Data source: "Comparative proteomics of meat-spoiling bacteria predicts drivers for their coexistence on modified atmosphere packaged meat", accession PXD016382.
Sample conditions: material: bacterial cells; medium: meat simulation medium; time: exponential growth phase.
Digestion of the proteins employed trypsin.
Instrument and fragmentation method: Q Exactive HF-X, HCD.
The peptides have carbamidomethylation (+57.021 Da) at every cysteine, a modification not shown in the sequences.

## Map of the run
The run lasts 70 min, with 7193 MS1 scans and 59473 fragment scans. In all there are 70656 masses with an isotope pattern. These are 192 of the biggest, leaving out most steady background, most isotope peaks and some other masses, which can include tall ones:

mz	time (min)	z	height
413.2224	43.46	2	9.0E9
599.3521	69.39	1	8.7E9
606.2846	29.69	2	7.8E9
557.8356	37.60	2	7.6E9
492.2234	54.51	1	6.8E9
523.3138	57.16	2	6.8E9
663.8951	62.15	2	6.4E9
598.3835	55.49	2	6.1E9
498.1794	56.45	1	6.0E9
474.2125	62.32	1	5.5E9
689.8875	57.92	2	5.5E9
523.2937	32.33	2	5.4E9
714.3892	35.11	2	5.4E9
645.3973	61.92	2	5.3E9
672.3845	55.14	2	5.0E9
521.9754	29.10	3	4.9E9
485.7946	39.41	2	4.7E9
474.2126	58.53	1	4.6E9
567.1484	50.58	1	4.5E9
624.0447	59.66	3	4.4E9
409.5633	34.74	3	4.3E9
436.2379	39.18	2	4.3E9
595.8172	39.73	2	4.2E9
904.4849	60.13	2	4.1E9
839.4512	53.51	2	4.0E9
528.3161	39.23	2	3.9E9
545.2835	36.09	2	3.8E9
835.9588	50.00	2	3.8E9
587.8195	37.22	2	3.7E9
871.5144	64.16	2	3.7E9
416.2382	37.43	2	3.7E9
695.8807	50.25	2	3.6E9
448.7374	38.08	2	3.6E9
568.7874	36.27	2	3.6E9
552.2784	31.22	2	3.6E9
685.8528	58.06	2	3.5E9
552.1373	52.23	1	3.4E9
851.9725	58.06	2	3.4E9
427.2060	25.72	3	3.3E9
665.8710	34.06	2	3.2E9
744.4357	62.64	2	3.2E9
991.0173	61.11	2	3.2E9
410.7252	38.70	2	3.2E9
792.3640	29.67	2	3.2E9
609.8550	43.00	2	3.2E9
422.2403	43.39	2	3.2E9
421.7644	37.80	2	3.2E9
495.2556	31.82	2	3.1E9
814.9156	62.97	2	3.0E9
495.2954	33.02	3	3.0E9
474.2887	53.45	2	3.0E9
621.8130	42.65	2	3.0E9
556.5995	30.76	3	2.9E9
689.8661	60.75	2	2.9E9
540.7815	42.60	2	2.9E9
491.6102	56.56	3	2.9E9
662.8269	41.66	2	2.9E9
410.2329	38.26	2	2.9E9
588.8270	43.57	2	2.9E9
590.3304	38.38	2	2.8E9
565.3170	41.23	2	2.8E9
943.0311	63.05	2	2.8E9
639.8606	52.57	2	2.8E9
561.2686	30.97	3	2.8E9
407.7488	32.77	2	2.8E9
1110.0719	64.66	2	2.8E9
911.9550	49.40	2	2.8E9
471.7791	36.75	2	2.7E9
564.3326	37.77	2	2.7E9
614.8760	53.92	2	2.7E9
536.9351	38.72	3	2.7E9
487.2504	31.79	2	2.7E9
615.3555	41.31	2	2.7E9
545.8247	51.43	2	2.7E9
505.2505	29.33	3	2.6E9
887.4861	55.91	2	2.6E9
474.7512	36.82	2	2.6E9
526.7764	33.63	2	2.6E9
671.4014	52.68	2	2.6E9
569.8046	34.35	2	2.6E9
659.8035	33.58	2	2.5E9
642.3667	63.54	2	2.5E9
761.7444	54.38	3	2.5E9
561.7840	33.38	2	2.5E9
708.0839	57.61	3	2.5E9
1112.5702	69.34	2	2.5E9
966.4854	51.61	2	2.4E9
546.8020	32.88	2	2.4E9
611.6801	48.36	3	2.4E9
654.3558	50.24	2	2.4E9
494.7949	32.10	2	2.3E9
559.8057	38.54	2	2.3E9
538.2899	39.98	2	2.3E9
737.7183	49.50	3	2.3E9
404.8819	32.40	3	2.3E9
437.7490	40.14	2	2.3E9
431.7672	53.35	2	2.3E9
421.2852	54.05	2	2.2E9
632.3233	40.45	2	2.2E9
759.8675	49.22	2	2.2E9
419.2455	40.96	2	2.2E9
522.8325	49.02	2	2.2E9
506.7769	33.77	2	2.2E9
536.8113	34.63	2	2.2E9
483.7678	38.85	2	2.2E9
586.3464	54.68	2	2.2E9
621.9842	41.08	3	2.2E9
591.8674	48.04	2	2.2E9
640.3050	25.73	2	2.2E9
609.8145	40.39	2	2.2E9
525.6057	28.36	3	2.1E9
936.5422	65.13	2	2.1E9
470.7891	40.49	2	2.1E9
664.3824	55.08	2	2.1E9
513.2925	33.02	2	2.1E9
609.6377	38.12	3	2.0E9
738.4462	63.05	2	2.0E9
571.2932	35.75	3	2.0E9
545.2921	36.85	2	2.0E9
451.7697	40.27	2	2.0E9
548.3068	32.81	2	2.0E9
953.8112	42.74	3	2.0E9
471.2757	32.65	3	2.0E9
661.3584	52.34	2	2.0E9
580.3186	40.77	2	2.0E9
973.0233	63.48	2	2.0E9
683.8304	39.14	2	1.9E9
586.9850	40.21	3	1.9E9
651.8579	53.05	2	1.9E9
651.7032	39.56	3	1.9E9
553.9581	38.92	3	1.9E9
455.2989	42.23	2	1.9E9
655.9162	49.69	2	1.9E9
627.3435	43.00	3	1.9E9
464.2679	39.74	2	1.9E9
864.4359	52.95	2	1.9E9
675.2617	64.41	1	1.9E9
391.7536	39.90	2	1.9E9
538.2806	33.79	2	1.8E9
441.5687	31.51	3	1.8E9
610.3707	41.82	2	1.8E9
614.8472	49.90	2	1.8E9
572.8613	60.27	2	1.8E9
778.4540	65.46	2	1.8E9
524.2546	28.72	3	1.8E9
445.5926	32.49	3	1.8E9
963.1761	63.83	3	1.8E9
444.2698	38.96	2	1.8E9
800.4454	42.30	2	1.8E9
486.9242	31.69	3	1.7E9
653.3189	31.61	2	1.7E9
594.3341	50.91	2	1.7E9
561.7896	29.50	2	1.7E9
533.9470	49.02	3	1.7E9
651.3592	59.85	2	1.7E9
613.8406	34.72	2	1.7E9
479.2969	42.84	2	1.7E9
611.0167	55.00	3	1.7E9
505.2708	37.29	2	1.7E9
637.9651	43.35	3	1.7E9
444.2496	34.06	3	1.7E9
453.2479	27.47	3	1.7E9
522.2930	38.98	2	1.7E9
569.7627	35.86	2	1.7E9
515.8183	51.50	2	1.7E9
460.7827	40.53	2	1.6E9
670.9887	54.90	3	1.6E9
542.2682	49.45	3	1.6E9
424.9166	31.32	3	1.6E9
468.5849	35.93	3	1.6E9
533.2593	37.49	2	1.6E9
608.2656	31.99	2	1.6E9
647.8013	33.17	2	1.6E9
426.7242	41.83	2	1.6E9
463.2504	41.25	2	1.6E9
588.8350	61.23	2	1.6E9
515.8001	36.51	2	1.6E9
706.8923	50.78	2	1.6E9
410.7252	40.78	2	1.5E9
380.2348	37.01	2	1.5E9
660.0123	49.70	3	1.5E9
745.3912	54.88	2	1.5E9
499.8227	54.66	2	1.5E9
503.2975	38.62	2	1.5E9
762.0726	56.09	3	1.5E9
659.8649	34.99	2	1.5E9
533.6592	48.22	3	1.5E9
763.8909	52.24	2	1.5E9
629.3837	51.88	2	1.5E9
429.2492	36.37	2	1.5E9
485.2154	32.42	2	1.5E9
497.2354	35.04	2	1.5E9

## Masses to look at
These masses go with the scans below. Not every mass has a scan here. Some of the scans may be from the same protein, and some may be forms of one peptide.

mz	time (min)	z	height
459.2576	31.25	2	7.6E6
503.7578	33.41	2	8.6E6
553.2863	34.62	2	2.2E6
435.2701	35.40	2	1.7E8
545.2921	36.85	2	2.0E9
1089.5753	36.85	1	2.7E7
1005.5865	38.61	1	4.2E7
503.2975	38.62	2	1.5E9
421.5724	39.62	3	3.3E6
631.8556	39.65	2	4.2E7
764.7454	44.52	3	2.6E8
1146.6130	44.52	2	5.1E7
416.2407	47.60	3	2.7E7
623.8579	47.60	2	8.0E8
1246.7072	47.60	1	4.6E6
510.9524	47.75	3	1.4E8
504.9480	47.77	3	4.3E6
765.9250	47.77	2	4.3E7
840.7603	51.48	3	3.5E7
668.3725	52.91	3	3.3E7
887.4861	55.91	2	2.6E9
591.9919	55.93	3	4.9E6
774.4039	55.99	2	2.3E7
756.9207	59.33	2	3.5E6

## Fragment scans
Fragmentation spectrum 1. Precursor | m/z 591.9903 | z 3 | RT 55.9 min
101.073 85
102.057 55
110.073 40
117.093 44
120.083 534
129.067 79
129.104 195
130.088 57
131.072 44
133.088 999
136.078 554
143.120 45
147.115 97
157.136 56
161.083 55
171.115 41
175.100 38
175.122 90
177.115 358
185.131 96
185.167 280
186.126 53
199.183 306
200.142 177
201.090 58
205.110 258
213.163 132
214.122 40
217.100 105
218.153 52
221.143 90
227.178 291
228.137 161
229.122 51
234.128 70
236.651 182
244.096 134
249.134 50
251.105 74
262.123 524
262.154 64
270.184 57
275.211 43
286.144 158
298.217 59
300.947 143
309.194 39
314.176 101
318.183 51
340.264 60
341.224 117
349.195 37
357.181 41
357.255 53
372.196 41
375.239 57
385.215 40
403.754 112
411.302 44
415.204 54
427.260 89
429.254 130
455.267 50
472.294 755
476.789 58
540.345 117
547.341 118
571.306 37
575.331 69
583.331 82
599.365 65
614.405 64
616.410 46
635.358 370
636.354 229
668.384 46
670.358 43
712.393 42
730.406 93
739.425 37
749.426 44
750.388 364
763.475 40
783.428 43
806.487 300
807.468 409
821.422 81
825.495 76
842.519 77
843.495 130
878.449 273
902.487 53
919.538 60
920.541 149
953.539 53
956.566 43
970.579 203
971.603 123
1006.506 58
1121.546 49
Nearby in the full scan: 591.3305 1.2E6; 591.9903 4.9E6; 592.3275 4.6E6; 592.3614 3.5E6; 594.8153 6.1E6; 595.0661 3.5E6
Putative IDs:
1) ILIAELDGAGADYPLSR - 99%
From: Aldehyde-alcohol dehydrogenase (CKN69_12380, A0A2R8A1J6)
Assignments:
| m/z | ion |
|---|---|
| 102.06 | immonium E |
| 136.08 | immonium Y |
| 175.12 | y1 |
| 199.18 | a2 |
| 227.18 | b2 |
| 228.14 | y4-NH3(2+) |
| 236.65 | y4(2+) |
| 244.10 | internal DGA |
| 262.15 | y2 |
| 286.14 | internal LDG |
| 298.22 | internal LIA |
| 314.18 | internal IAE |
| 318.18 | y5(2+) |
| 340.26 | b3 |
| 357.18 | internal LDGA |
| 375.24 | y3 |
| 411.30 | b4 |
| 427.26 | internal LIAE |
| 455.27 | y4-NH3 |
| 472.29 | y4 |
| 540.35 | b5 |
| 635.36 | y5 |
| 750.39 | y6 |
| 807.47 | b8-H2O |
| 821.42 | y7 |
| 878.45 | y8 |
| 953.54 | b10 |
| 1006.51 | y10 |
| 1121.55 | y11 |

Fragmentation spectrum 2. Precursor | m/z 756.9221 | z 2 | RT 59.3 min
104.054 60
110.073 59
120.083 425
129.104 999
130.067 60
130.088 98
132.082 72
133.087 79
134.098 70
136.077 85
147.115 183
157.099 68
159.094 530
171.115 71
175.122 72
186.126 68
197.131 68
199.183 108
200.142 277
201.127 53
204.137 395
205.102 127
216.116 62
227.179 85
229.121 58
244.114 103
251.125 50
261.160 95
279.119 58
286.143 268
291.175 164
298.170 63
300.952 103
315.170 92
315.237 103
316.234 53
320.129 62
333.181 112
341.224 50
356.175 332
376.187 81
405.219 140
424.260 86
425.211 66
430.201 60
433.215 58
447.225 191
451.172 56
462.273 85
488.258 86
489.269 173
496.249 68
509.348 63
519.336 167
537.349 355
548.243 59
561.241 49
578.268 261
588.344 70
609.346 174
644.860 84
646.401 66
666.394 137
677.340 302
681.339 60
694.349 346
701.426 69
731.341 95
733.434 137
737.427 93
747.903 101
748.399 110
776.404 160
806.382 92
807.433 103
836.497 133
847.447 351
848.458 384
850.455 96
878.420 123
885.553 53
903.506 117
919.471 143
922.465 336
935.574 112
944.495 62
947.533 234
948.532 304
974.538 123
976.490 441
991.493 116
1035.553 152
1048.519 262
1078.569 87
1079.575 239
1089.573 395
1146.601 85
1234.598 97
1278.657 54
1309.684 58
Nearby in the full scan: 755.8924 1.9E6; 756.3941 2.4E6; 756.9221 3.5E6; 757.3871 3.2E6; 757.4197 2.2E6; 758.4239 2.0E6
Putative IDs:
1) [Glu->pyro-Glu]-ELAKLEAVVMNEGK - 75%
From: Aldehyde-alcohol dehydrogenase (CKN69_12380, A0A2R8A1J6), if the peptide is right
Assignments:
| m/z | ion |
|---|---|
| 104.05 | immonium M |
| 129.10 | y1-H2O |
| 130.09 | y1-NH3 |
| 147.12 | y1 |
| 186.13 | y2-H2O |
| 197.13 | a2 |
| 204.14 | y2 |
| 315.17 | y3-H2O |
| 333.18 | y3 |
| 424.26 | b4 |
| 430.20 | y4-NH3 |
| 447.23 | y4 |
| 509.35 | a5 |
| 519.34 | b5-H2O |
| 537.35 | b5 |
| 561.24 | y5-NH3 |
| 578.27 | y5 |
| 609.35 | y11(2+) |
| 644.86 | y12(2+) |
| 666.39 | b6 |
| 677.34 | y6 |
| 737.43 | b7 |
| 747.90 | precursor-H2O(2+) |
| 748.40 | precursor-NH3(2+) |
| 776.40 | y7 |
| 836.50 | b8 |
| 847.45 | y8 |
| 935.57 | b9 |
| 976.49 | y9 |
| 1089.57 | y10 |
| 1309.68 | b12 |

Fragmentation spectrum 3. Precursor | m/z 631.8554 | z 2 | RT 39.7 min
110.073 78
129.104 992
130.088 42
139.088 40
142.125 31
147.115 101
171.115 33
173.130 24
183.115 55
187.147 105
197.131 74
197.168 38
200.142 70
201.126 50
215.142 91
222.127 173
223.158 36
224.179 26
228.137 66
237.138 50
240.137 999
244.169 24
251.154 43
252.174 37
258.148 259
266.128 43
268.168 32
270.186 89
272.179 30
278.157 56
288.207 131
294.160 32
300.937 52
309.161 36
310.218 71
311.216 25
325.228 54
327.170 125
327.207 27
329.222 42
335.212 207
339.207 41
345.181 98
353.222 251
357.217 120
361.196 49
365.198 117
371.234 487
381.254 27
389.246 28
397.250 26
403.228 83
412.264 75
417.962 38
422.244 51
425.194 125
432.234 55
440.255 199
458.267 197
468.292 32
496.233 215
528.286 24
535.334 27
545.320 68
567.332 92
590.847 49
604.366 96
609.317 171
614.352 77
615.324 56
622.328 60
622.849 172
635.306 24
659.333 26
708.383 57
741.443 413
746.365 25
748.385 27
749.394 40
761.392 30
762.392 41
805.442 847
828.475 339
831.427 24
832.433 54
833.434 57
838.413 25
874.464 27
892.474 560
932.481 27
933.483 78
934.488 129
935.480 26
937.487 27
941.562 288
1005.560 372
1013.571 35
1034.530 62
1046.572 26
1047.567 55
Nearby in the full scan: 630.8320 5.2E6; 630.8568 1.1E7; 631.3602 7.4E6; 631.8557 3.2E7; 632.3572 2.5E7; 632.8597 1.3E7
Putative IDs:
1) EKLSPVLAM[Oxidation]MK - 95%
From: Aldehyde-alcohol dehydrogenase (CKN69_12380, A0A2R8A1J6)
Assignments:
| m/z | ion |
|---|---|
| 129.10 | y1-H2O |
| 130.09 | y1-NH3 |
| 147.12 | y1 |
| 173.13 | internal LS-CO |
| 183.12 | internal LS-H2O |
| 197.13 | internal PV |
| 201.13 | internal LS |
| 240.14 | b2-H2O |
| 258.15 | b2 |
| 278.16 | y2 |
| 310.22 | internal PVL |
| 329.22 | internal KLS |
| 353.22 | b3-H2O |
| 361.20 | y3-CH4SO |
| 371.23 | b3 |
| 381.25 | internal PVLA |
| 397.25 | internal LSPV |
| 403.23 | y7(2+) |
| 425.19 | y3 |
| 432.23 | y4-CH4SO |
| 440.26 | b4-H2O |
| 458.27 | b4 |
| 496.23 | y4 |
| 535.33 | y10-CH4SO(2+) |
| 545.32 | y5-CH4SO |
| 567.33 | y10(2+) |
| 609.32 | y5 |
| 622.85 | precursor-H2O(2+) |
| 659.33 | internal PVLAM[Oxidation]M |
| 708.38 | y6 |
| 741.44 | y7-CH4SO |
| 805.44 | y7 |
| 828.48 | y8-CH4SO |
| 874.46 | y8-H2O |
| 892.47 | y8 |
| 941.56 | y9-CH4SO |
| 1005.56 | y9 |

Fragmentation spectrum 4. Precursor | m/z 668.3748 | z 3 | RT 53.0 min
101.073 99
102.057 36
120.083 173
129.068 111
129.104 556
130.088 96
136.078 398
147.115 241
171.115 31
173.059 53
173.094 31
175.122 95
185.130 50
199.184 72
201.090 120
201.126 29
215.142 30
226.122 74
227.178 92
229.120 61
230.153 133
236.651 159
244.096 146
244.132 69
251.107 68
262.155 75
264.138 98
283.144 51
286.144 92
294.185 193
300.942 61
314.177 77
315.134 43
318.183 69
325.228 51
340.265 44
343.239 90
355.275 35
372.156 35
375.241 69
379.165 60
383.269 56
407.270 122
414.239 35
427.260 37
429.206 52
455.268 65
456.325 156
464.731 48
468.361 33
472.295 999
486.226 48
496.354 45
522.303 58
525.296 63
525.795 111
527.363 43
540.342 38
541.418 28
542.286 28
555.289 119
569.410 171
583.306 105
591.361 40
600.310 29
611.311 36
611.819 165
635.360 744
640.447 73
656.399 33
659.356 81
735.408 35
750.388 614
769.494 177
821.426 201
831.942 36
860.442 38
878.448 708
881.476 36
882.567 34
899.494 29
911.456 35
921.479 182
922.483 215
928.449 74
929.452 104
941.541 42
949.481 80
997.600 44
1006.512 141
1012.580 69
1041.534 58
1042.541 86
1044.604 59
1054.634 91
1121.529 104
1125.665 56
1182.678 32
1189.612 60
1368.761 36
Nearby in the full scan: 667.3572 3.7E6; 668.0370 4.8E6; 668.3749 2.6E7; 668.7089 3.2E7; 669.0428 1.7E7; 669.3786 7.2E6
Compared with scan 1, this peptide measures about 229.15 Da heavier. Recurring here: scan 1's y4(2+), y5, y5(2+), y6, y7, y8, y10 and y11. Shifted by that mass: scan 1's b2 to 456.33 (b4 here), b3 to 569.41 (b5 here), b4 to 640.45 (b6 here), b5 to 769.49 (b7 here), b10 to 1182.68 (b12 here).
Putative IDs:
1) TKILIAELDGAGADYPLSR - 99%
From: Aldehyde-alcohol dehydrogenase (CKN69_12380, A0A2R8A1J6)
Assignments:
| m/z | ion |
|---|---|
| 101.07 | internal GA-CO |
| 102.06 | immonium E |
| 129.07 | internal GA |
| 136.08 | immonium Y |
| 173.06 | internal DG |
| 173.09 | internal AE-CO |
| 175.12 | y1 |
| 185.13 | internal IA |
| 199.18 | internal IL-CO |
| 201.09 | internal AE |
| 201.13 | internal LS |
| 227.18 | internal IL |
| 229.12 | internal LD |
| 230.15 | b2 |
| 236.65 | y4(2+) |
| 244.10 | internal DGA |
| 262.16 | y2 |
| 286.14 | internal LDG |
| 314.18 | internal IAE |
| 315.13 | internal AGAD |
| 318.18 | y5(2+) |
| 325.23 | b3-H2O |
| 340.27 | internal ILI |
| 343.24 | b3 |
| 355.28 | internal KIL |
| 375.24 | y3 |
| 427.26 | internal LIAE |
| 429.21 | internal AELD |
| 455.27 | y4-NH3 |
| 456.33 | b4 |
| 468.36 | internal KILI |
| 472.30 | y4 |
| 541.42 | a5 |
| 569.41 | b5 |
| 635.36 | y5 |
| 640.45 | b6 |
| 750.39 | y6 |
| 769.49 | b7 |
| 821.43 | y7 |
| 860.44 | y8-H2O |
| 878.45 | y8 |
| 949.48 | y9 |
| 997.60 | b9 |
| 1006.51 | y10 |
| 1054.63 | b10 |
| 1121.53 | y11 |
| 1125.67 | b11 |
| 1182.68 | b12 |
| 1368.76 | b14 |

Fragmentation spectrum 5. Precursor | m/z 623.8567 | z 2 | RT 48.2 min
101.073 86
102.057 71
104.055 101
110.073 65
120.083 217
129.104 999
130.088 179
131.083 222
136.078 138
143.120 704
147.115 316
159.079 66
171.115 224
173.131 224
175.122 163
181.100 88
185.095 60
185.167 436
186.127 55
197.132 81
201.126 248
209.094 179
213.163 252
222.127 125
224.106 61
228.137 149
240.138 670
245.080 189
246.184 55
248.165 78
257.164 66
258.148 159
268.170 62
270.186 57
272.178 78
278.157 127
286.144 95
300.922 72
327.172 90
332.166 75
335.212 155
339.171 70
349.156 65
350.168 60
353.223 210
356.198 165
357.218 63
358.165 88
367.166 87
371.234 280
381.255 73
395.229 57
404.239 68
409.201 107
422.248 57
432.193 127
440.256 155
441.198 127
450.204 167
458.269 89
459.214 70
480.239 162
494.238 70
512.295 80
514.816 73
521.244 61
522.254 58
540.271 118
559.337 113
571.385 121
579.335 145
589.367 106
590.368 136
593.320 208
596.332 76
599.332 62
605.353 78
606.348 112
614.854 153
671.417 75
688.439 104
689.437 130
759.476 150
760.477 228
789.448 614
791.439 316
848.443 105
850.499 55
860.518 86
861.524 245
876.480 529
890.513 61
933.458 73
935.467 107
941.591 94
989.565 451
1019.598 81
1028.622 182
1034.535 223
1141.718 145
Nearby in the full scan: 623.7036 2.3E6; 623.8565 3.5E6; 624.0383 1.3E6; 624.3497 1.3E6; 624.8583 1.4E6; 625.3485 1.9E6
Compared with scan 3, the neutral mass is about 16.00 Da lighter. Recurring here: scan 3's b2, b3, b4, y1 and y2. Moved by the same mass, divided by the ion's charge: scan 3's y3 to 409.20, y4 to 480.24, y5 to 593.32, y7 to 789.45, y7(2+) to 395.23.
Putative IDs:
1) EKLSPVLAMMK - 99%
From: Aldehyde-alcohol dehydrogenase (CKN69_12380, A0A2R8A1J6)
Assignments:
| m/z | ion |
|---|---|
| 102.06 | a1 |
| 104.06 | immonium M |
| 129.10 | y1-H2O |
| 130.09 | y1-NH3 |
| 147.12 | y1 |
| 240.14 | b2-H2O |
| 258.15 | b2 |
| 278.16 | y2 |
| 353.22 | b3-H2O |
| 371.23 | b3 |
| 381.26 | internal PVLA |
| 395.23 | y7(2+) |
| 409.20 | y3 |
| 440.26 | b4-H2O |
| 458.27 | b4 |
| 480.24 | y4 |
| 512.30 | internal PVLAM |
| 559.34 | y10(2+) |
| 593.32 | y5 |
| 614.85 | precursor-H2O(2+) |
| 789.45 | y7 |
| 876.48 | y8 |
| 989.57 | y9 |

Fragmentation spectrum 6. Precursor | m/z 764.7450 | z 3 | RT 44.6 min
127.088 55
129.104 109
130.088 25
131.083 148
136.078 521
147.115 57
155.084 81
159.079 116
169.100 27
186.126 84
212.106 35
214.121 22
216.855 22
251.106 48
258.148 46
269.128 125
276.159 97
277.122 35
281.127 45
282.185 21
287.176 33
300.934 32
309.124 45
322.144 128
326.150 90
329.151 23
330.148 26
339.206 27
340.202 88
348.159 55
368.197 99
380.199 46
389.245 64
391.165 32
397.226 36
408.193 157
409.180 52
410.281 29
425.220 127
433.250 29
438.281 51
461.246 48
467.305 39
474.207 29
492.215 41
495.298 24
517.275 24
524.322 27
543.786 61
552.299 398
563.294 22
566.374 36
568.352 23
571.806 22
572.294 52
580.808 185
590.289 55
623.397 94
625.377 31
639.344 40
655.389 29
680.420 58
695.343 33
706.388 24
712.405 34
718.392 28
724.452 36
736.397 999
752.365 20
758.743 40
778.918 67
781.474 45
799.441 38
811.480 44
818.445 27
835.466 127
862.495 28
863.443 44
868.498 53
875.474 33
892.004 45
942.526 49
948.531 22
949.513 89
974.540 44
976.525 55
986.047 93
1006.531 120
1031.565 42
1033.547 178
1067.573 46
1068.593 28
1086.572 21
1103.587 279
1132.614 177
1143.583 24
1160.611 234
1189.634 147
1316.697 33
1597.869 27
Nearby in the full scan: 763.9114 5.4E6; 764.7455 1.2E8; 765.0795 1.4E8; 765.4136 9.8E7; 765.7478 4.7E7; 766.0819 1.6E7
Putative IDs:
1) SAYSTGKPALGVGPGNVPSYIEK - 99%
From: Aldehyde-alcohol dehydrogenase (CKN69_12380, A0A2R8A1J6)
Assignments:
| m/z | ion |
|---|---|
| 127.09 | internal GP-CO |
| 129.10 | y1-H2O |
| 130.09 | y1-NH3 |
| 131.08 | a2 |
| 136.08 | immonium Y |
| 147.12 | y1 |
| 155.08 | internal GP |
| 159.08 | b2 |
| 169.10 | internal PA |
| 186.13 | internal GK |
| 212.11 | internal GPG |
| 214.12 | internal NV |
| 251.11 | internal YS |
| 258.15 | y2-H2O |
| 269.13 | internal PGN |
| 276.16 | y2 |
| 282.19 | internal PAL |
| 287.18 | internal TGK |
| 322.14 | b3 |
| 326.15 | internal GPGN |
| 330.15 | internal PSY-H2O |
| 339.21 | internal PALG |
| 348.16 | internal PSY |
| 368.20 | internal PGNV |
| 389.25 | y3 |
| 391.17 | b4-H2O |
| 409.18 | b4 |
| 410.28 | internal KPAL |
| 461.25 | internal PSYI |
| 492.22 | b5-H2O |
| 495.30 | internal PALGVG |
| 517.28 | b11(2+) |
| 543.79 | y10-NH3(2+) |
| 552.30 | y10(2+) |
| 571.81 | y11-H2O(2+) |
| 572.29 | y11-NH3(2+) |
| 580.81 | y11(2+) |
| 590.29 | internal PSYIE |
| 639.34 | y5 |
| 695.34 | b7 |
| 706.39 | y14-H2O(2+) |
| 718.39 | y6-H2O |
| 736.40 | y6 |
| 758.74 | precursor-H2O(3+) |
| 778.92 | b17(2+) |
| 799.44 | y16(2+) |
| 818.45 | y7-NH3 |
| 835.47 | y7 |
| 863.44 | b9 |
| 892.00 | y18(2+) |
| 942.53 | y19(2+) |
| 948.53 | a10 |
| 949.51 | y8 |
| 976.53 | b10 |
| 986.05 | y20(2+) |
| 1006.53 | y9 |
| 1033.55 | b11 |
| 1067.57 | y21(2+) |
| 1103.59 | y10 |
| 1132.61 | b12 |
| 1143.58 | y11-NH3 |
| 1160.61 | y11 |
| 1189.63 | b13 |
| 1316.70 | y13 |
| 1597.87 | y16 |

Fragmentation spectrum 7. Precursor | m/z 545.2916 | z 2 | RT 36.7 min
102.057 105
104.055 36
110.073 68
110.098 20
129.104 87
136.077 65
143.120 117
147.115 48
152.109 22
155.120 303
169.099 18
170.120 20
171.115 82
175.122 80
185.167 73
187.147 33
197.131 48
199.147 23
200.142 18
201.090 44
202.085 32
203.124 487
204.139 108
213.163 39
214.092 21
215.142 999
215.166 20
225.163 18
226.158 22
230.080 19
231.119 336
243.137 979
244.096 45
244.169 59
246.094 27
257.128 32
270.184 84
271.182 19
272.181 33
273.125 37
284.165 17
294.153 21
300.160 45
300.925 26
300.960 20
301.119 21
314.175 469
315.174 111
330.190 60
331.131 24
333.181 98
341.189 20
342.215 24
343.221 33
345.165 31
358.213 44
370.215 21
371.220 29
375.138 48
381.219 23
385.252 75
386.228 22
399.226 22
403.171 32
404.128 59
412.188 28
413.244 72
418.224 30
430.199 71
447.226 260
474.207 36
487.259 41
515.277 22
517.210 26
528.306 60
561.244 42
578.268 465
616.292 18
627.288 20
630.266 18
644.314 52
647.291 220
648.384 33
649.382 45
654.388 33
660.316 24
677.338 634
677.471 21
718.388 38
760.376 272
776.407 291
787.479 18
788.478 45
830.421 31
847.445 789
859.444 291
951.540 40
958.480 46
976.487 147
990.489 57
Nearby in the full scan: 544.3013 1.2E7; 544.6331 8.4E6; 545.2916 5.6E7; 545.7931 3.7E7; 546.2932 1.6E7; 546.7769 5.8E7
Putative IDs:
1) LEAVVMNEGK - 99%
From: Aldehyde-alcohol dehydrogenase (CKN69_12380, A0A2R8A1J6)
Assignments:
| m/z | ion |
|---|---|
| 102.06 | immonium E |
| 104.06 | immonium M |
| 129.10 | y1-H2O |
| 143.12 | internal AV-CO |
| 147.12 | y1 |
| 171.12 | internal AV |
| 199.15 | internal VV |
| 201.09 | internal EA |
| 204.14 | y2 |
| 215.14 | a2 |
| 243.14 | b2 |
| 244.10 | internal NE |
| 246.09 | internal MN |
| 270.18 | internal AVV |
| 300.16 | internal EAV |
| 301.12 | internal NEG |
| 314.18 | b3 |
| 315.17 | y3-H2O |
| 333.18 | y3 |
| 345.17 | internal VMN |
| 375.14 | internal MNE |
| 385.25 | a4 |
| 399.23 | internal EAVV |
| 413.24 | b4 |
| 430.20 | y4-NH3 |
| 447.23 | y4 |
| 474.21 | internal VMNE |
| 561.24 | y5-NH3 |
| 578.27 | y5 |
| 660.32 | y6-NH3 |
| 677.34 | y6 |
| 776.41 | y7 |
| 830.42 | y8-NH3 |
| 847.45 | y8 |
| 958.48 | y9-H2O |
| 976.49 | y9 |
Likely co-fragmented peptide: VMVICENPK, 2+, precursor 545.28. Ions: b2 231.12, y2 244.17, b3 330.19, y3 358.21, y4 487.26, y5 647.29, y6 760.38, y7 859.44, y8 990.49

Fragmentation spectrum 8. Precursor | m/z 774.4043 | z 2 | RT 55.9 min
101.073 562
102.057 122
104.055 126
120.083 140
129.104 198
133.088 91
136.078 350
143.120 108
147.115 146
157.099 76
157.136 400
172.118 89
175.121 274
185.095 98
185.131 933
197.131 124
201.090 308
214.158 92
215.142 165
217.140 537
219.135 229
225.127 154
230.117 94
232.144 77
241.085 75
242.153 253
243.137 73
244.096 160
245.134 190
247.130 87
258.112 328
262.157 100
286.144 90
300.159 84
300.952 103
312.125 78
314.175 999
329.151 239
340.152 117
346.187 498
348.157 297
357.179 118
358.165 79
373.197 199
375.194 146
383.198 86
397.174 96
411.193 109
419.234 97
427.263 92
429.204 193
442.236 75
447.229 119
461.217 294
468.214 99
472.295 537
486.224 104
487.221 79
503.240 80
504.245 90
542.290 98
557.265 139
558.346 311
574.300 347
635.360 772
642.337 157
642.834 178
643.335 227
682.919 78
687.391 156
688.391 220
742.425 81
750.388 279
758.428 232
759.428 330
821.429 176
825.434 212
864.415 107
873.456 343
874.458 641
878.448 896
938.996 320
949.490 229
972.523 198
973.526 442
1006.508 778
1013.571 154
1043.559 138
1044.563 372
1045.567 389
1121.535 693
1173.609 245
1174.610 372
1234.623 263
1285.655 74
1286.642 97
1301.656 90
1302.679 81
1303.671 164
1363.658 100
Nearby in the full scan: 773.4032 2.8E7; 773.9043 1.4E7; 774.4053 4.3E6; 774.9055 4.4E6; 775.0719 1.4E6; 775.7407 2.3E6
Relative to scan 1, this peptide measures about 226.16 Da lighter. Recurring here: that scan's y2, y4, y5, y6, y7, y8, y10 and y11.
Putative IDs:
1) IAELDGAGADYPLSR - 99%
From: Aldehyde-alcohol dehydrogenase (CKN69_12380, A0A2R8A1J6)
Assignments:
| m/z | ion |
|---|---|
| 102.06 | immonium E |
| 136.08 | immonium Y |
| 157.14 | a2 |
| 175.12 | y1 |
| 185.13 | b2 |
| 244.10 | internal DGA |
| 262.16 | y2 |
| 286.14 | internal LDG |
| 314.18 | b3 |
| 357.18 | internal LDGA |
| 358.17 | internal ELD |
| 427.26 | b4 |
| 429.20 | internal AELD |
| 472.30 | y4 |
| 542.29 | b5 |
| 635.36 | y5 |
| 750.39 | y6 |
| 821.43 | y7 |
| 878.45 | y8 |
| 949.49 | y9 |
| 1006.51 | y10 |
| 1121.54 | y11 |
| 1234.62 | y12 |
| 1286.64 | b13 |
| 1363.66 | y13 |

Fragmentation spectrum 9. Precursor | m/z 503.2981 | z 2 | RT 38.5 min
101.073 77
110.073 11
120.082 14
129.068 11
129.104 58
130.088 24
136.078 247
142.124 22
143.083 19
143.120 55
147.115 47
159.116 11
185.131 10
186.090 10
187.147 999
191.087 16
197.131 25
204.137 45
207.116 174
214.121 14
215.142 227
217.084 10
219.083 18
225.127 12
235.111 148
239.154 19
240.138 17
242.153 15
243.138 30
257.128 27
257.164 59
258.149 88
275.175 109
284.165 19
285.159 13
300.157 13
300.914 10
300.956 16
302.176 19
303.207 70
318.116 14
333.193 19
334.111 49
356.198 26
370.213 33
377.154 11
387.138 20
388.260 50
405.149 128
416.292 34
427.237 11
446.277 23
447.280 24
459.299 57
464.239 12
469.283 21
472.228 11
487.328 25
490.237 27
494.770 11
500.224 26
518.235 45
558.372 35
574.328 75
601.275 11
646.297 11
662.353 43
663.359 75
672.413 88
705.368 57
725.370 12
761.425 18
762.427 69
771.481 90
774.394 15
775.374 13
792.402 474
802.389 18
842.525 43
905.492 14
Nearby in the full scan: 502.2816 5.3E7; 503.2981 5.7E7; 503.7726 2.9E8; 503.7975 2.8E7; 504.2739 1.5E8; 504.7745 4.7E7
Putative IDs:
1) YAVNAAIVGK - 99%
From: Aldehyde-alcohol dehydrogenase (CKN69_12380, A0A2R8A1J6)
Assignments:
| m/z | ion |
|---|---|
| 129.10 | y1-H2O |
| 130.09 | y1-NH3 |
| 136.08 | immonium Y |
| 147.12 | y1 |
| 204.14 | y2 |
| 207.12 | a2 |
| 235.11 | b2 |
| 257.13 | internal NAA |
| 285.16 | internal AVN |
| 303.21 | y3 |
| 356.20 | internal AVNA |
| 370.21 | internal NAAI |
| 416.29 | y4 |
| 487.33 | y5 |
| 558.37 | y6 |
| 672.41 | y7 |
| 771.48 | y8 |
| 842.53 | y9 |
Likely co-fragmented peptide: TLSMDAIQK, 2+, precursor 503.77. Ions: b2 215.14, y2 275.18, b3 302.18, y3 388.26, y4 459.30, y5 574.33, y6 705.37, y7 792.40, y8 905.49

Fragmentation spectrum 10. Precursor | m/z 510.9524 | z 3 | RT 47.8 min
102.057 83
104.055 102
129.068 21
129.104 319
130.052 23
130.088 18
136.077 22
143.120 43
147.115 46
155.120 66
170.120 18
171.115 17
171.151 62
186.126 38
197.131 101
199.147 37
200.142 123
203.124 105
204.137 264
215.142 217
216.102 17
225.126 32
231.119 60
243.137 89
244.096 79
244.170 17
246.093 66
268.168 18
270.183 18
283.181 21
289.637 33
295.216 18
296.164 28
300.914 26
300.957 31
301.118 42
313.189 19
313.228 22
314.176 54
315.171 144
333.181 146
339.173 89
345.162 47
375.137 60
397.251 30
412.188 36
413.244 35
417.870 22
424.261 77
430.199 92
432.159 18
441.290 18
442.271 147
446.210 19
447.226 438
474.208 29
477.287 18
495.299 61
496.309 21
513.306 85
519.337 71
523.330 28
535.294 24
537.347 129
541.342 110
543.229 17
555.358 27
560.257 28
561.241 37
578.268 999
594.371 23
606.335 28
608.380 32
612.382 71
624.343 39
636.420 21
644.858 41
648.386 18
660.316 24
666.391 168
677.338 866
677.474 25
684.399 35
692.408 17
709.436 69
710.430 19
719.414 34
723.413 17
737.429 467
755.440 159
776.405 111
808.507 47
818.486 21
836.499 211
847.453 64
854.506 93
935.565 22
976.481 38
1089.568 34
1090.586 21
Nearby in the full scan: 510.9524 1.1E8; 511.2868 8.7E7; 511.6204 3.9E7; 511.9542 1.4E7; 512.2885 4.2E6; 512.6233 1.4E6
Compared with scan 7, this peptide measures about 441.27 Da heavier. The peaks in common include that scan's y1, y2, y3, y4, y5, y6, y7 and y9. Moved by the same mass: that scan's b2 to 684.40 (b6 here), b3 to 755.44 (b7 here), b4 to 854.51 (b8 here).
Putative IDs:
1) ELAKLEAVVMNEGK - 99%
From: Aldehyde-alcohol dehydrogenase (CKN69_12380, A0A2R8A1J6)
Assignments:
| m/z | ion |
|---|---|
| 102.06 | a1 |
| 104.06 | immonium M |
| 129.10 | y1-H2O |
| 130.09 | y1-NH3 |
| 143.12 | internal AV-CO |
| 147.12 | y1 |
| 171.12 | internal AV |
| 171.15 | internal VV-CO |
| 186.13 | y2-H2O |
| 199.15 | internal VV |
| 200.14 | internal AK |
| 203.12 | internal VM-CO |
| 204.14 | y2 |
| 215.14 | a2 |
| 216.10 | internal NE-CO |
| 225.13 | b2-H2O |
| 231.12 | internal VM |
| 243.14 | b2 |
| 244.10 | internal NE |
| 246.09 | internal MN |
| 270.18 | internal AVV |
| 289.64 | y5(2+) |
| 296.16 | b3-H2O |
| 301.12 | internal NEG |
| 313.23 | internal LAK |
| 314.18 | b3 |
| 315.17 | y3-H2O |
| 333.18 | y3 |
| 339.17 | y6(2+) |
| 345.16 | internal VMN |
| 375.14 | internal MNE |
| 413.24 | internal LEAV |
| 424.26 | b4-H2O |
| 430.20 | y4-NH3 |
| 432.16 | internal MNEG |
| 442.27 | b4 |
| 447.23 | y4 |
| 474.21 | internal VMNE |
| 537.35 | b5-H2O |
| 555.36 | b5 |
| 560.26 | y5-H2O |
| 561.24 | y5-NH3 |
| 578.27 | y5 |
| 644.86 | y12(2+) |
| 660.32 | y6-NH3 |
| 666.39 | b6-H2O |
| 677.34 | y6 |
| 684.40 | b6 |
| 737.43 | b7-H2O |
| 755.44 | b7 |
| 776.41 | y7 |
| 836.50 | b8-H2O |
| 854.51 | b8 |
| 935.57 | b9-H2O |
| 976.48 | y9 |
| 1089.57 | y10 |

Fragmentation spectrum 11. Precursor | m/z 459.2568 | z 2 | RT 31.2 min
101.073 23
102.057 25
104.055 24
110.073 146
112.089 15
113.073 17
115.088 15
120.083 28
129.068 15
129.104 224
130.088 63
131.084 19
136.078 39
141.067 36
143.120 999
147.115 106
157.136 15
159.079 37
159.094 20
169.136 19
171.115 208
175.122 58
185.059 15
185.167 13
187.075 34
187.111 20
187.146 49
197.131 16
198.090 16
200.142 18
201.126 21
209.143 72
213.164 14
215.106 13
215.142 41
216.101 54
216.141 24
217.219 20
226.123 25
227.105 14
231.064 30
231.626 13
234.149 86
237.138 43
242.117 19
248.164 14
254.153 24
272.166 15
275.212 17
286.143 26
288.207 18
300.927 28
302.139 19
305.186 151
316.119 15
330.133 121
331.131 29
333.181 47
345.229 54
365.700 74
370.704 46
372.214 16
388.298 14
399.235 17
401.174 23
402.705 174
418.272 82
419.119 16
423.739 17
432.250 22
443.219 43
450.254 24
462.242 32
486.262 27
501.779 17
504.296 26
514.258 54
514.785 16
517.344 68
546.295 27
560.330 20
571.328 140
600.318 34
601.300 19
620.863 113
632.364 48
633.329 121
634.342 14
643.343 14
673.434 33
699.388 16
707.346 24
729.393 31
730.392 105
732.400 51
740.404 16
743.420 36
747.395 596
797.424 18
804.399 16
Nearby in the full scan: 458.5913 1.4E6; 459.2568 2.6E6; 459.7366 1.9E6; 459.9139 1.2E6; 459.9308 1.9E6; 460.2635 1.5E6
Putative IDs:
1) AVN[Deamidated]DVIASK - 99%
From: Aldehyde-alcohol dehydrogenase (CKN69_12380, A0A2R8A1J6)
Assignments:
| m/z | ion |
|---|---|
| 129.10 | y1-H2O |
| 130.09 | y1-NH3 |
| 131.08 | internal AS-CO |
| 141.07 | internal AS-H2O |
| 143.12 | a2 |
| 147.12 | y1 |
| 159.08 | internal AS |
| 171.12 | b2 |
| 185.17 | internal VI-CO |
| 187.11 | internal VN[Deamidated]-CO |
| 201.13 | y4-NH3(2+) |
| 213.16 | internal VI |
| 215.11 | internal VN[Deamidated] |
| 216.14 | y2-H2O |
| 231.06 | internal N[Deamidated]D |
| 234.15 | y2 |
| 254.15 | internal IAS-H2O |
| 272.17 | internal IAS |
| 286.14 | b3 |
| 305.19 | y3 |
| 330.13 | internal VN[Deamidated]D |
| 401.17 | b4 |
| 418.27 | y4 |
| 423.74 | y8(2+) |
| 443.22 | internal N[Deamidated]DVI |
| 450.25 | precursor-H2O(2+) |
| 517.34 | y5 |
| 632.36 | y6 |
| 729.39 | y7-H2O |
| 747.40 | y7 |

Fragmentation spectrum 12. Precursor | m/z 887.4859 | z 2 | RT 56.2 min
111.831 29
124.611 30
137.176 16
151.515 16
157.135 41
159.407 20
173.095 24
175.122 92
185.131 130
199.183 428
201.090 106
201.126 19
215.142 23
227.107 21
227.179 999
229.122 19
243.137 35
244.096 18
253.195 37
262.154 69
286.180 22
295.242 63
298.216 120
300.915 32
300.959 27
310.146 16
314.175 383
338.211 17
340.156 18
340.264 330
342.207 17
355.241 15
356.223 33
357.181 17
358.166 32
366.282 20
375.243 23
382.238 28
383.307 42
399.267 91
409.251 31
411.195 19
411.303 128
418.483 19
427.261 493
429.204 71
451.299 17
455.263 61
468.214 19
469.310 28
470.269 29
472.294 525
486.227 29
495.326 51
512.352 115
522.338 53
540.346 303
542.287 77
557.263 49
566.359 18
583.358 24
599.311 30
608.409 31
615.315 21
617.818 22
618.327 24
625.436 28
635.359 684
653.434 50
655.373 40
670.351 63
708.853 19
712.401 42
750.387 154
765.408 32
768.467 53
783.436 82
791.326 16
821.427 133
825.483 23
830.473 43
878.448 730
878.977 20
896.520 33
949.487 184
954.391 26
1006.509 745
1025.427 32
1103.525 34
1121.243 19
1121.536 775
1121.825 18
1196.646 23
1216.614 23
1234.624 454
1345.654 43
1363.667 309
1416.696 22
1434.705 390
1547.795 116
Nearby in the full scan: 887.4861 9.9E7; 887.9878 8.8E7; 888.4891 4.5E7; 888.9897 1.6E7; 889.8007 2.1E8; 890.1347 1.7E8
Same neutral mass as scan 1, at another charge and at about the same time. Shared peaks include that scan's y3, y4, y5, y6, y7, y8, y10 and y11.
Putative IDs:
1) ILIAELDGAGADYPLSR - 99%
From: Aldehyde-alcohol dehydrogenase (CKN69_12380, A0A2R8A1J6)
Assignments:
| m/z | ion |
|---|---|
| 157.14 | internal IA-CO |
| 173.10 | internal AE-CO |
| 175.12 | y1 |
| 185.13 | internal IA |
| 199.18 | a2 |
| 201.09 | internal AE |
| 201.13 | internal LS |
| 215.14 | internal EL-CO |
| 227.18 | b2 |
| 229.12 | internal LD |
| 243.14 | internal EL |
| 244.10 | internal DGA |
| 262.15 | y2 |
| 298.22 | internal LIA |
| 314.18 | internal IAE |
| 340.16 | internal ELD-H2O |
| 340.26 | b3 |
| 357.18 | internal LDGA |
| 358.17 | internal ELD |
| 375.24 | y3 |
| 383.31 | a4 |
| 411.30 | b4 |
| 427.26 | internal LIAE |
| 429.20 | internal AELD |
| 455.26 | y4-NH3 |
| 472.29 | y4 |
| 512.35 | a5 |
| 522.34 | b5-H2O |
| 540.35 | b5 |
| 617.82 | y12(2+) |
| 618.33 | y5-NH3 |
| 625.44 | a6 |
| 635.36 | y5 |
| 653.43 | b6 |
| 708.85 | y14-H2O(2+) |
| 750.39 | y6 |
| 768.47 | b7 |
| 821.43 | y7 |
| 825.48 | b8 |
| 878.45 | y8 |
| 878.98 | precursor-NH3(2+) |
| 896.52 | b9 |
| 949.49 | y9 |
| 1006.51 | y10 |
| 1103.53 | y11-H2O |
| 1121.54 | y11 |
| 1216.61 | y12-H2O |
| 1234.62 | y12 |
| 1345.65 | y13-H2O |
| 1363.67 | y13 |
| 1416.70 | y14-H2O |
| 1434.71 | y14 |
| 1547.80 | y15 |

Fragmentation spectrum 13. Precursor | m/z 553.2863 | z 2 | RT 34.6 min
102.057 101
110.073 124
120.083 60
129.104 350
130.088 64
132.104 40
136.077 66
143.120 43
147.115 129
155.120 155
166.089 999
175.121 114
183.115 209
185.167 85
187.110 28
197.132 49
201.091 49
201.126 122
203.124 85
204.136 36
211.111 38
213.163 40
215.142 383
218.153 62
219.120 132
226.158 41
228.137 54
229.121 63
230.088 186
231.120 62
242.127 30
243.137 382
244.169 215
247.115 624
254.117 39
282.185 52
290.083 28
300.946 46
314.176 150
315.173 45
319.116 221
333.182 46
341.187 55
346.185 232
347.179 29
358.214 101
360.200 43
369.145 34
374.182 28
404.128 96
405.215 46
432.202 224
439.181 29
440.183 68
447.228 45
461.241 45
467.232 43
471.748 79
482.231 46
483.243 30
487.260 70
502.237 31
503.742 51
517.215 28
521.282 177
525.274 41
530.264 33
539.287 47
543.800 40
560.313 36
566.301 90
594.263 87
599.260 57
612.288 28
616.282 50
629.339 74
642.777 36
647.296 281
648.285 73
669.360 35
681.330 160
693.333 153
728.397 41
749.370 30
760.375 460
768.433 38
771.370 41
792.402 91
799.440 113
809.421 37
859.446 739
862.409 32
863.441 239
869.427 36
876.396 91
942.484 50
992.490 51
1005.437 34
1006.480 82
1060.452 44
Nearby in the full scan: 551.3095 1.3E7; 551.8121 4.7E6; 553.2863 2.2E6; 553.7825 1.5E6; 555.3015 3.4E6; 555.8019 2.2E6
Against scan 7, this peptide measures about 15.99 Da heavier. Shared peaks include that scan's b2, b3, y1, y2, y3 and y4. Shifted by that mass: scan 7's y5 to 594.26, y6 to 693.33, y7 to 792.40, y8 to 863.44, y9 to 992.49.
Putative IDs:
1) LEAVVM[Oxidation]NEGK - 90%
From: Aldehyde-alcohol dehydrogenase (CKN69_12380, A0A2R8A1J6)
Assignments:
| m/z | ion |
|---|---|
| 102.06 | immonium E |
| 129.10 | y1-H2O |
| 130.09 | y1-NH3 |
| 147.12 | y1 |
| 187.11 | y2-NH3 |
| 204.14 | y2 |
| 215.14 | a2 |
| 243.14 | b2 |
| 314.18 | b3 |
| 315.17 | y3-H2O |
| 333.18 | y3 |
| 447.23 | y4 |
| 530.26 | y5-CH4SO |
| 594.26 | y5 |
| 629.34 | y6-CH4SO |
| 693.33 | y6 |
| 792.40 | y7 |
| 799.44 | y8-CH4SO |
| 863.44 | y8 |
| 992.49 | y9 |
Likely co-fragmented peptide: VM[Oxidation]VICENPK, 2+, precursor 553.28. Ions: y2 244.17, b2 247.12, b3 346.19, y3 358.21, y4 487.26, y5 647.30, y6 760.38, y7 859.45, y8 1006.48

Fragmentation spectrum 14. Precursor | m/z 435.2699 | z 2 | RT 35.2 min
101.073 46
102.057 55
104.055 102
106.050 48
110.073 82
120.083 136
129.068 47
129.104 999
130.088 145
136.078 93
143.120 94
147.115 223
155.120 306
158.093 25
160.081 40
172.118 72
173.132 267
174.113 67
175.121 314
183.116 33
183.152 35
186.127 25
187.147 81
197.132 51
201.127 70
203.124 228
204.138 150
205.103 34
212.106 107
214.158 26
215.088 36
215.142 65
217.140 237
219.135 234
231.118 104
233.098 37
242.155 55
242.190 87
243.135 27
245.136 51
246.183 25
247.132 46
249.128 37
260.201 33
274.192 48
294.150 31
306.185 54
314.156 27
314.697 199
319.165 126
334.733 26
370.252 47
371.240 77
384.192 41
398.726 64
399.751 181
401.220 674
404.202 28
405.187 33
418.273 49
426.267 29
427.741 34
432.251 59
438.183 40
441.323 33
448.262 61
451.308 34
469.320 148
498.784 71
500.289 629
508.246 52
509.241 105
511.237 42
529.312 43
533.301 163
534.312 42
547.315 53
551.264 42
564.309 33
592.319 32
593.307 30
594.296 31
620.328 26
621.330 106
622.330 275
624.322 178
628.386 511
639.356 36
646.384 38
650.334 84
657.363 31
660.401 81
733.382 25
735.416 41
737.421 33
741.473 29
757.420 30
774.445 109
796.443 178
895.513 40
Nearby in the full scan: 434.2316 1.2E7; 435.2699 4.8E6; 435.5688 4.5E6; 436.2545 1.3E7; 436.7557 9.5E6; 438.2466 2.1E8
Putative IDs:
1) AGIKVPER - 99%
From: Aldehyde-alcohol dehydrogenase (CKN69_12380, A0A2R8A1J6)
Assignments:
| m/z | ion |
|---|---|
| 101.07 | a2 |
| 102.06 | immonium E |
| 129.07 | b2 |
| 158.09 | y1-NH3 |
| 175.12 | y1 |
| 214.16 | a3 |
| 242.16 | b3 |
| 306.19 | y5-NH3(2+) |
| 314.70 | y5(2+) |
| 370.25 | b4 |
| 371.24 | y6(2+) |
| 384.19 | y3-NH3 |
| 399.75 | y7(2+) |
| 401.22 | y3 |
| 426.27 | precursor-H2O(2+) |
| 441.32 | a5 |
| 451.31 | b5-H2O |
| 469.32 | b5 |
| 500.29 | y4 |
| 628.39 | y5 |
| 741.47 | y6 |

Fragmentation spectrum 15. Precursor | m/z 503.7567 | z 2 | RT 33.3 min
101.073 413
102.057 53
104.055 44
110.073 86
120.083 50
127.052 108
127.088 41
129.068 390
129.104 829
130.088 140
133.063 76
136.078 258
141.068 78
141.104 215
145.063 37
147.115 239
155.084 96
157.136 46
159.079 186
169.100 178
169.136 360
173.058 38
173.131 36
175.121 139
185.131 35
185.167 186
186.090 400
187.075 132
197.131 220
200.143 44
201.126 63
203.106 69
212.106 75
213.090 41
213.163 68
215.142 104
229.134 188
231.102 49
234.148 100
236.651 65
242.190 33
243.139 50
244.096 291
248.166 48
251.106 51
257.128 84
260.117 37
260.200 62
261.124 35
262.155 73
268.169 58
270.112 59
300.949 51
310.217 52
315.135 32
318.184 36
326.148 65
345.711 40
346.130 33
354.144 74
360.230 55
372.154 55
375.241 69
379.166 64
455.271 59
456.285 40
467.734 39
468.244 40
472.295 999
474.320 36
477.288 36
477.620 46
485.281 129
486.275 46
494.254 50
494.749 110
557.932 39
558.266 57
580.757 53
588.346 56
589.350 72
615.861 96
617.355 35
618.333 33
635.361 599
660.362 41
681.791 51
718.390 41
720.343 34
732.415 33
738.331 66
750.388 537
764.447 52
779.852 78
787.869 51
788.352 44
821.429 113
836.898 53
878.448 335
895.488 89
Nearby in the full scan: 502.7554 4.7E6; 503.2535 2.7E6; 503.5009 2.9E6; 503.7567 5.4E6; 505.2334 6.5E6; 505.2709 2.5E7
Against scan 8, the neutral mass is about 541.30 Da lighter. Shared peaks include scan 8's y1, y2, y4, y5, y6, y7 and y8.
Putative IDs:
1) GAGADYPLSR - 99%
From: Aldehyde-alcohol dehydrogenase (CKN69_12380, A0A2R8A1J6)
Assignments:
| m/z | ion |
|---|---|
| 101.07 | a2 |
| 129.07 | b2 |
| 136.08 | immonium Y |
| 159.08 | internal AD-CO |
| 173.13 | internal LS-CO |
| 175.12 | y1 |
| 186.09 | b3 |
| 187.08 | internal AD |
| 201.13 | internal LS |
| 229.13 | a4 |
| 244.10 | internal GAD |
| 257.13 | b4 |
| 262.16 | y2 |
| 315.14 | internal AGAD |
| 318.18 | y5(2+) |
| 354.14 | b5-H2O |
| 372.15 | b5 |
| 375.24 | y3 |
| 455.27 | y4-NH3 |
| 472.30 | y4 |
| 494.75 | precursor-H2O(2+) |
| 617.36 | y5-H2O |
| 618.33 | y5-NH3 |
| 635.36 | y5 |
| 750.39 | y6 |
| 821.43 | y7 |
| 878.45 | y8 |

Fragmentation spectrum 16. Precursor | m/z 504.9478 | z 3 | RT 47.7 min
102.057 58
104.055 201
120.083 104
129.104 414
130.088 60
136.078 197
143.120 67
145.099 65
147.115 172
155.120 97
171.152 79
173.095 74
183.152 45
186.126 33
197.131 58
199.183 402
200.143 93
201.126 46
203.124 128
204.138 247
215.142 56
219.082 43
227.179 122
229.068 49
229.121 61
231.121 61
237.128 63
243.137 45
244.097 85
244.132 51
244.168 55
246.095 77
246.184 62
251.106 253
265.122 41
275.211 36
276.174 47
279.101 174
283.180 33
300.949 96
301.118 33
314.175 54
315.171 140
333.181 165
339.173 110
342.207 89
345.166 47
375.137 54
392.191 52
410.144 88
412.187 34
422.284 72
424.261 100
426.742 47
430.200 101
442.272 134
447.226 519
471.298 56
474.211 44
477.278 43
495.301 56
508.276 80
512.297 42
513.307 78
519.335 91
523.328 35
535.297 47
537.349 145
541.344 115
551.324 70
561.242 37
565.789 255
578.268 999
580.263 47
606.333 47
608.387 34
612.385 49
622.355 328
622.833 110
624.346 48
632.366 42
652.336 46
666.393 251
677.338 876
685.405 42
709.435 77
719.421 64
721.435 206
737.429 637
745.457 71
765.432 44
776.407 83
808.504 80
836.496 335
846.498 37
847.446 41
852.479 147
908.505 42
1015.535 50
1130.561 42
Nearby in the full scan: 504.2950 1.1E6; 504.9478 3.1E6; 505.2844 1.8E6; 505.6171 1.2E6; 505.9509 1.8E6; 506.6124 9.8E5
Against scan 10, this peptide measures about 18.01 Da lighter. Recurring here: that scan's y1, y2, y3, y4, y5, y6, y6(2+) and y7. Shifted by that mass: scan 10's b6 to 666.39, b7 to 737.43, b8 to 836.50.
Putative IDs:
1) ELAKLE[Dehydrated]AVVMNEGK - 75%
From: Aldehyde-alcohol dehydrogenase (CKN69_12380, A0A2R8A1J6), if the peptide is right
Assignments:
| m/z | ion |
|---|---|
| 102.06 | a1 |
| 104.06 | immonium M |
| 129.10 | y1-H2O |
| 130.09 | y1-NH3 |
| 147.12 | y1 |
| 186.13 | y2-H2O |
| 200.14 | internal AK |
| 203.12 | internal VM-CO |
| 204.14 | y2 |
| 215.14 | a2 |
| 231.12 | internal VM |
| 243.14 | b2 |
| 244.10 | internal NE |
| 246.10 | internal MN |
| 301.12 | internal NEG |
| 314.18 | b3 |
| 315.17 | y3-H2O |
| 333.18 | y3 |
| 339.17 | y6(2+) |
| 345.17 | internal VMN |
| 375.14 | internal MNE |
| 424.26 | b4-H2O |
| 430.20 | y4-NH3 |
| 442.27 | b4 |
| 447.23 | y4 |
| 474.21 | internal VMNE |
| 537.35 | b5-H2O |
| 561.24 | y5-NH3 |
| 578.27 | y5 |
| 666.39 | b6 |
| 677.34 | y6 |
| 709.44 | a7 |
| 719.42 | b7-H2O |
| 737.43 | b7 |
| 776.41 | y7 |
| 808.50 | a8 |
| 836.50 | b8 |
| 847.45 | y8 |

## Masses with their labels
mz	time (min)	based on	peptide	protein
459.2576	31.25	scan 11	AVN[Deamidated]DVIASK	Aldehyde-alcohol dehydrogenase (A0A2R8A1J6)
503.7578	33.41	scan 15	GAGADYPLSR	Aldehyde-alcohol dehydrogenase (A0A2R8A1J6)
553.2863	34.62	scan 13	LEAVVM[Oxidation]NEGK	Aldehyde-alcohol dehydrogenase (A0A2R8A1J6)
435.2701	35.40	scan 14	AGIKVPER	Aldehyde-alcohol dehydrogenase (A0A2R8A1J6)
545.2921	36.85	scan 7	LEAVVMNEGK	Aldehyde-alcohol dehydrogenase (A0A2R8A1J6)
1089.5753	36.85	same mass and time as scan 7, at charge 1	LEAVVMNEGK	Aldehyde-alcohol dehydrogenase (A0A2R8A1J6)
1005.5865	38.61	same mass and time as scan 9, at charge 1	YAVNAAIVGK	Aldehyde-alcohol dehydrogenase (A0A2R8A1J6)
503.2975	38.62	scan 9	YAVNAAIVGK	Aldehyde-alcohol dehydrogenase (A0A2R8A1J6)
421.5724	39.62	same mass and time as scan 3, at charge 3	EKLSPVLAM[Oxidation]MK	Aldehyde-alcohol dehydrogenase (A0A2R8A1J6)
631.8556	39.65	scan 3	EKLSPVLAM[Oxidation]MK	Aldehyde-alcohol dehydrogenase (A0A2R8A1J6)
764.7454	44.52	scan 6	SAYSTGKPALGVGPGNVPSYIEK	Aldehyde-alcohol dehydrogenase (A0A2R8A1J6)
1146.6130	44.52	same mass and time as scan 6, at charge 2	SAYSTGKPALGVGPGNVPSYIEK	Aldehyde-alcohol dehydrogenase (A0A2R8A1J6)
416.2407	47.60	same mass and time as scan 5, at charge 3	EKLSPVLAMMK	Aldehyde-alcohol dehydrogenase (A0A2R8A1J6)
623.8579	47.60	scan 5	EKLSPVLAMMK	Aldehyde-alcohol dehydrogenase (A0A2R8A1J6)
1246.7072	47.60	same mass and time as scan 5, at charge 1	EKLSPVLAMMK	Aldehyde-alcohol dehydrogenase (A0A2R8A1J6)
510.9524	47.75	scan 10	ELAKLEAVVMNEGK	Aldehyde-alcohol dehydrogenase (A0A2R8A1J6)
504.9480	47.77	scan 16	ELAKLE[Dehydrated]AVVMNEGK (uncertain)	Aldehyde-alcohol dehydrogenase (A0A2R8A1J6), if the peptide is right
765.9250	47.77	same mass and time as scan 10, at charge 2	ELAKLEAVVMNEGK	Aldehyde-alcohol dehydrogenase (A0A2R8A1J6)
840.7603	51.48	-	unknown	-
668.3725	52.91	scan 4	TKILIAELDGAGADYPLSR	Aldehyde-alcohol dehydrogenase (A0A2R8A1J6)
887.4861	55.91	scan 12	ILIAELDGAGADYPLSR	Aldehyde-alcohol dehydrogenase (A0A2R8A1J6)
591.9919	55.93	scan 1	ILIAELDGAGADYPLSR	Aldehyde-alcohol dehydrogenase (A0A2R8A1J6)
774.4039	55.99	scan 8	IAELDGAGADYPLSR	Aldehyde-alcohol dehydrogenase (A0A2R8A1J6)
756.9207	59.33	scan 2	[Glu->pyro-Glu]-ELAKLEAVVMNEGK (uncertain)	Aldehyde-alcohol dehydrogenase (A0A2R8A1J6), if the peptide is right

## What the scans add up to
- Scans 1, 3, 4, 5, 6, 7, 8, 9, 10, 11, 12, 13, 14 and 15: 11 peptides of Aldehyde-alcohol dehydrogenase (CKN69_12380, A0A2R8A1J6). These scans cover residues 212-234, 241-249, 289-312 and 321-358 of its 867 residues. Scans 2 and 16 may belong here too.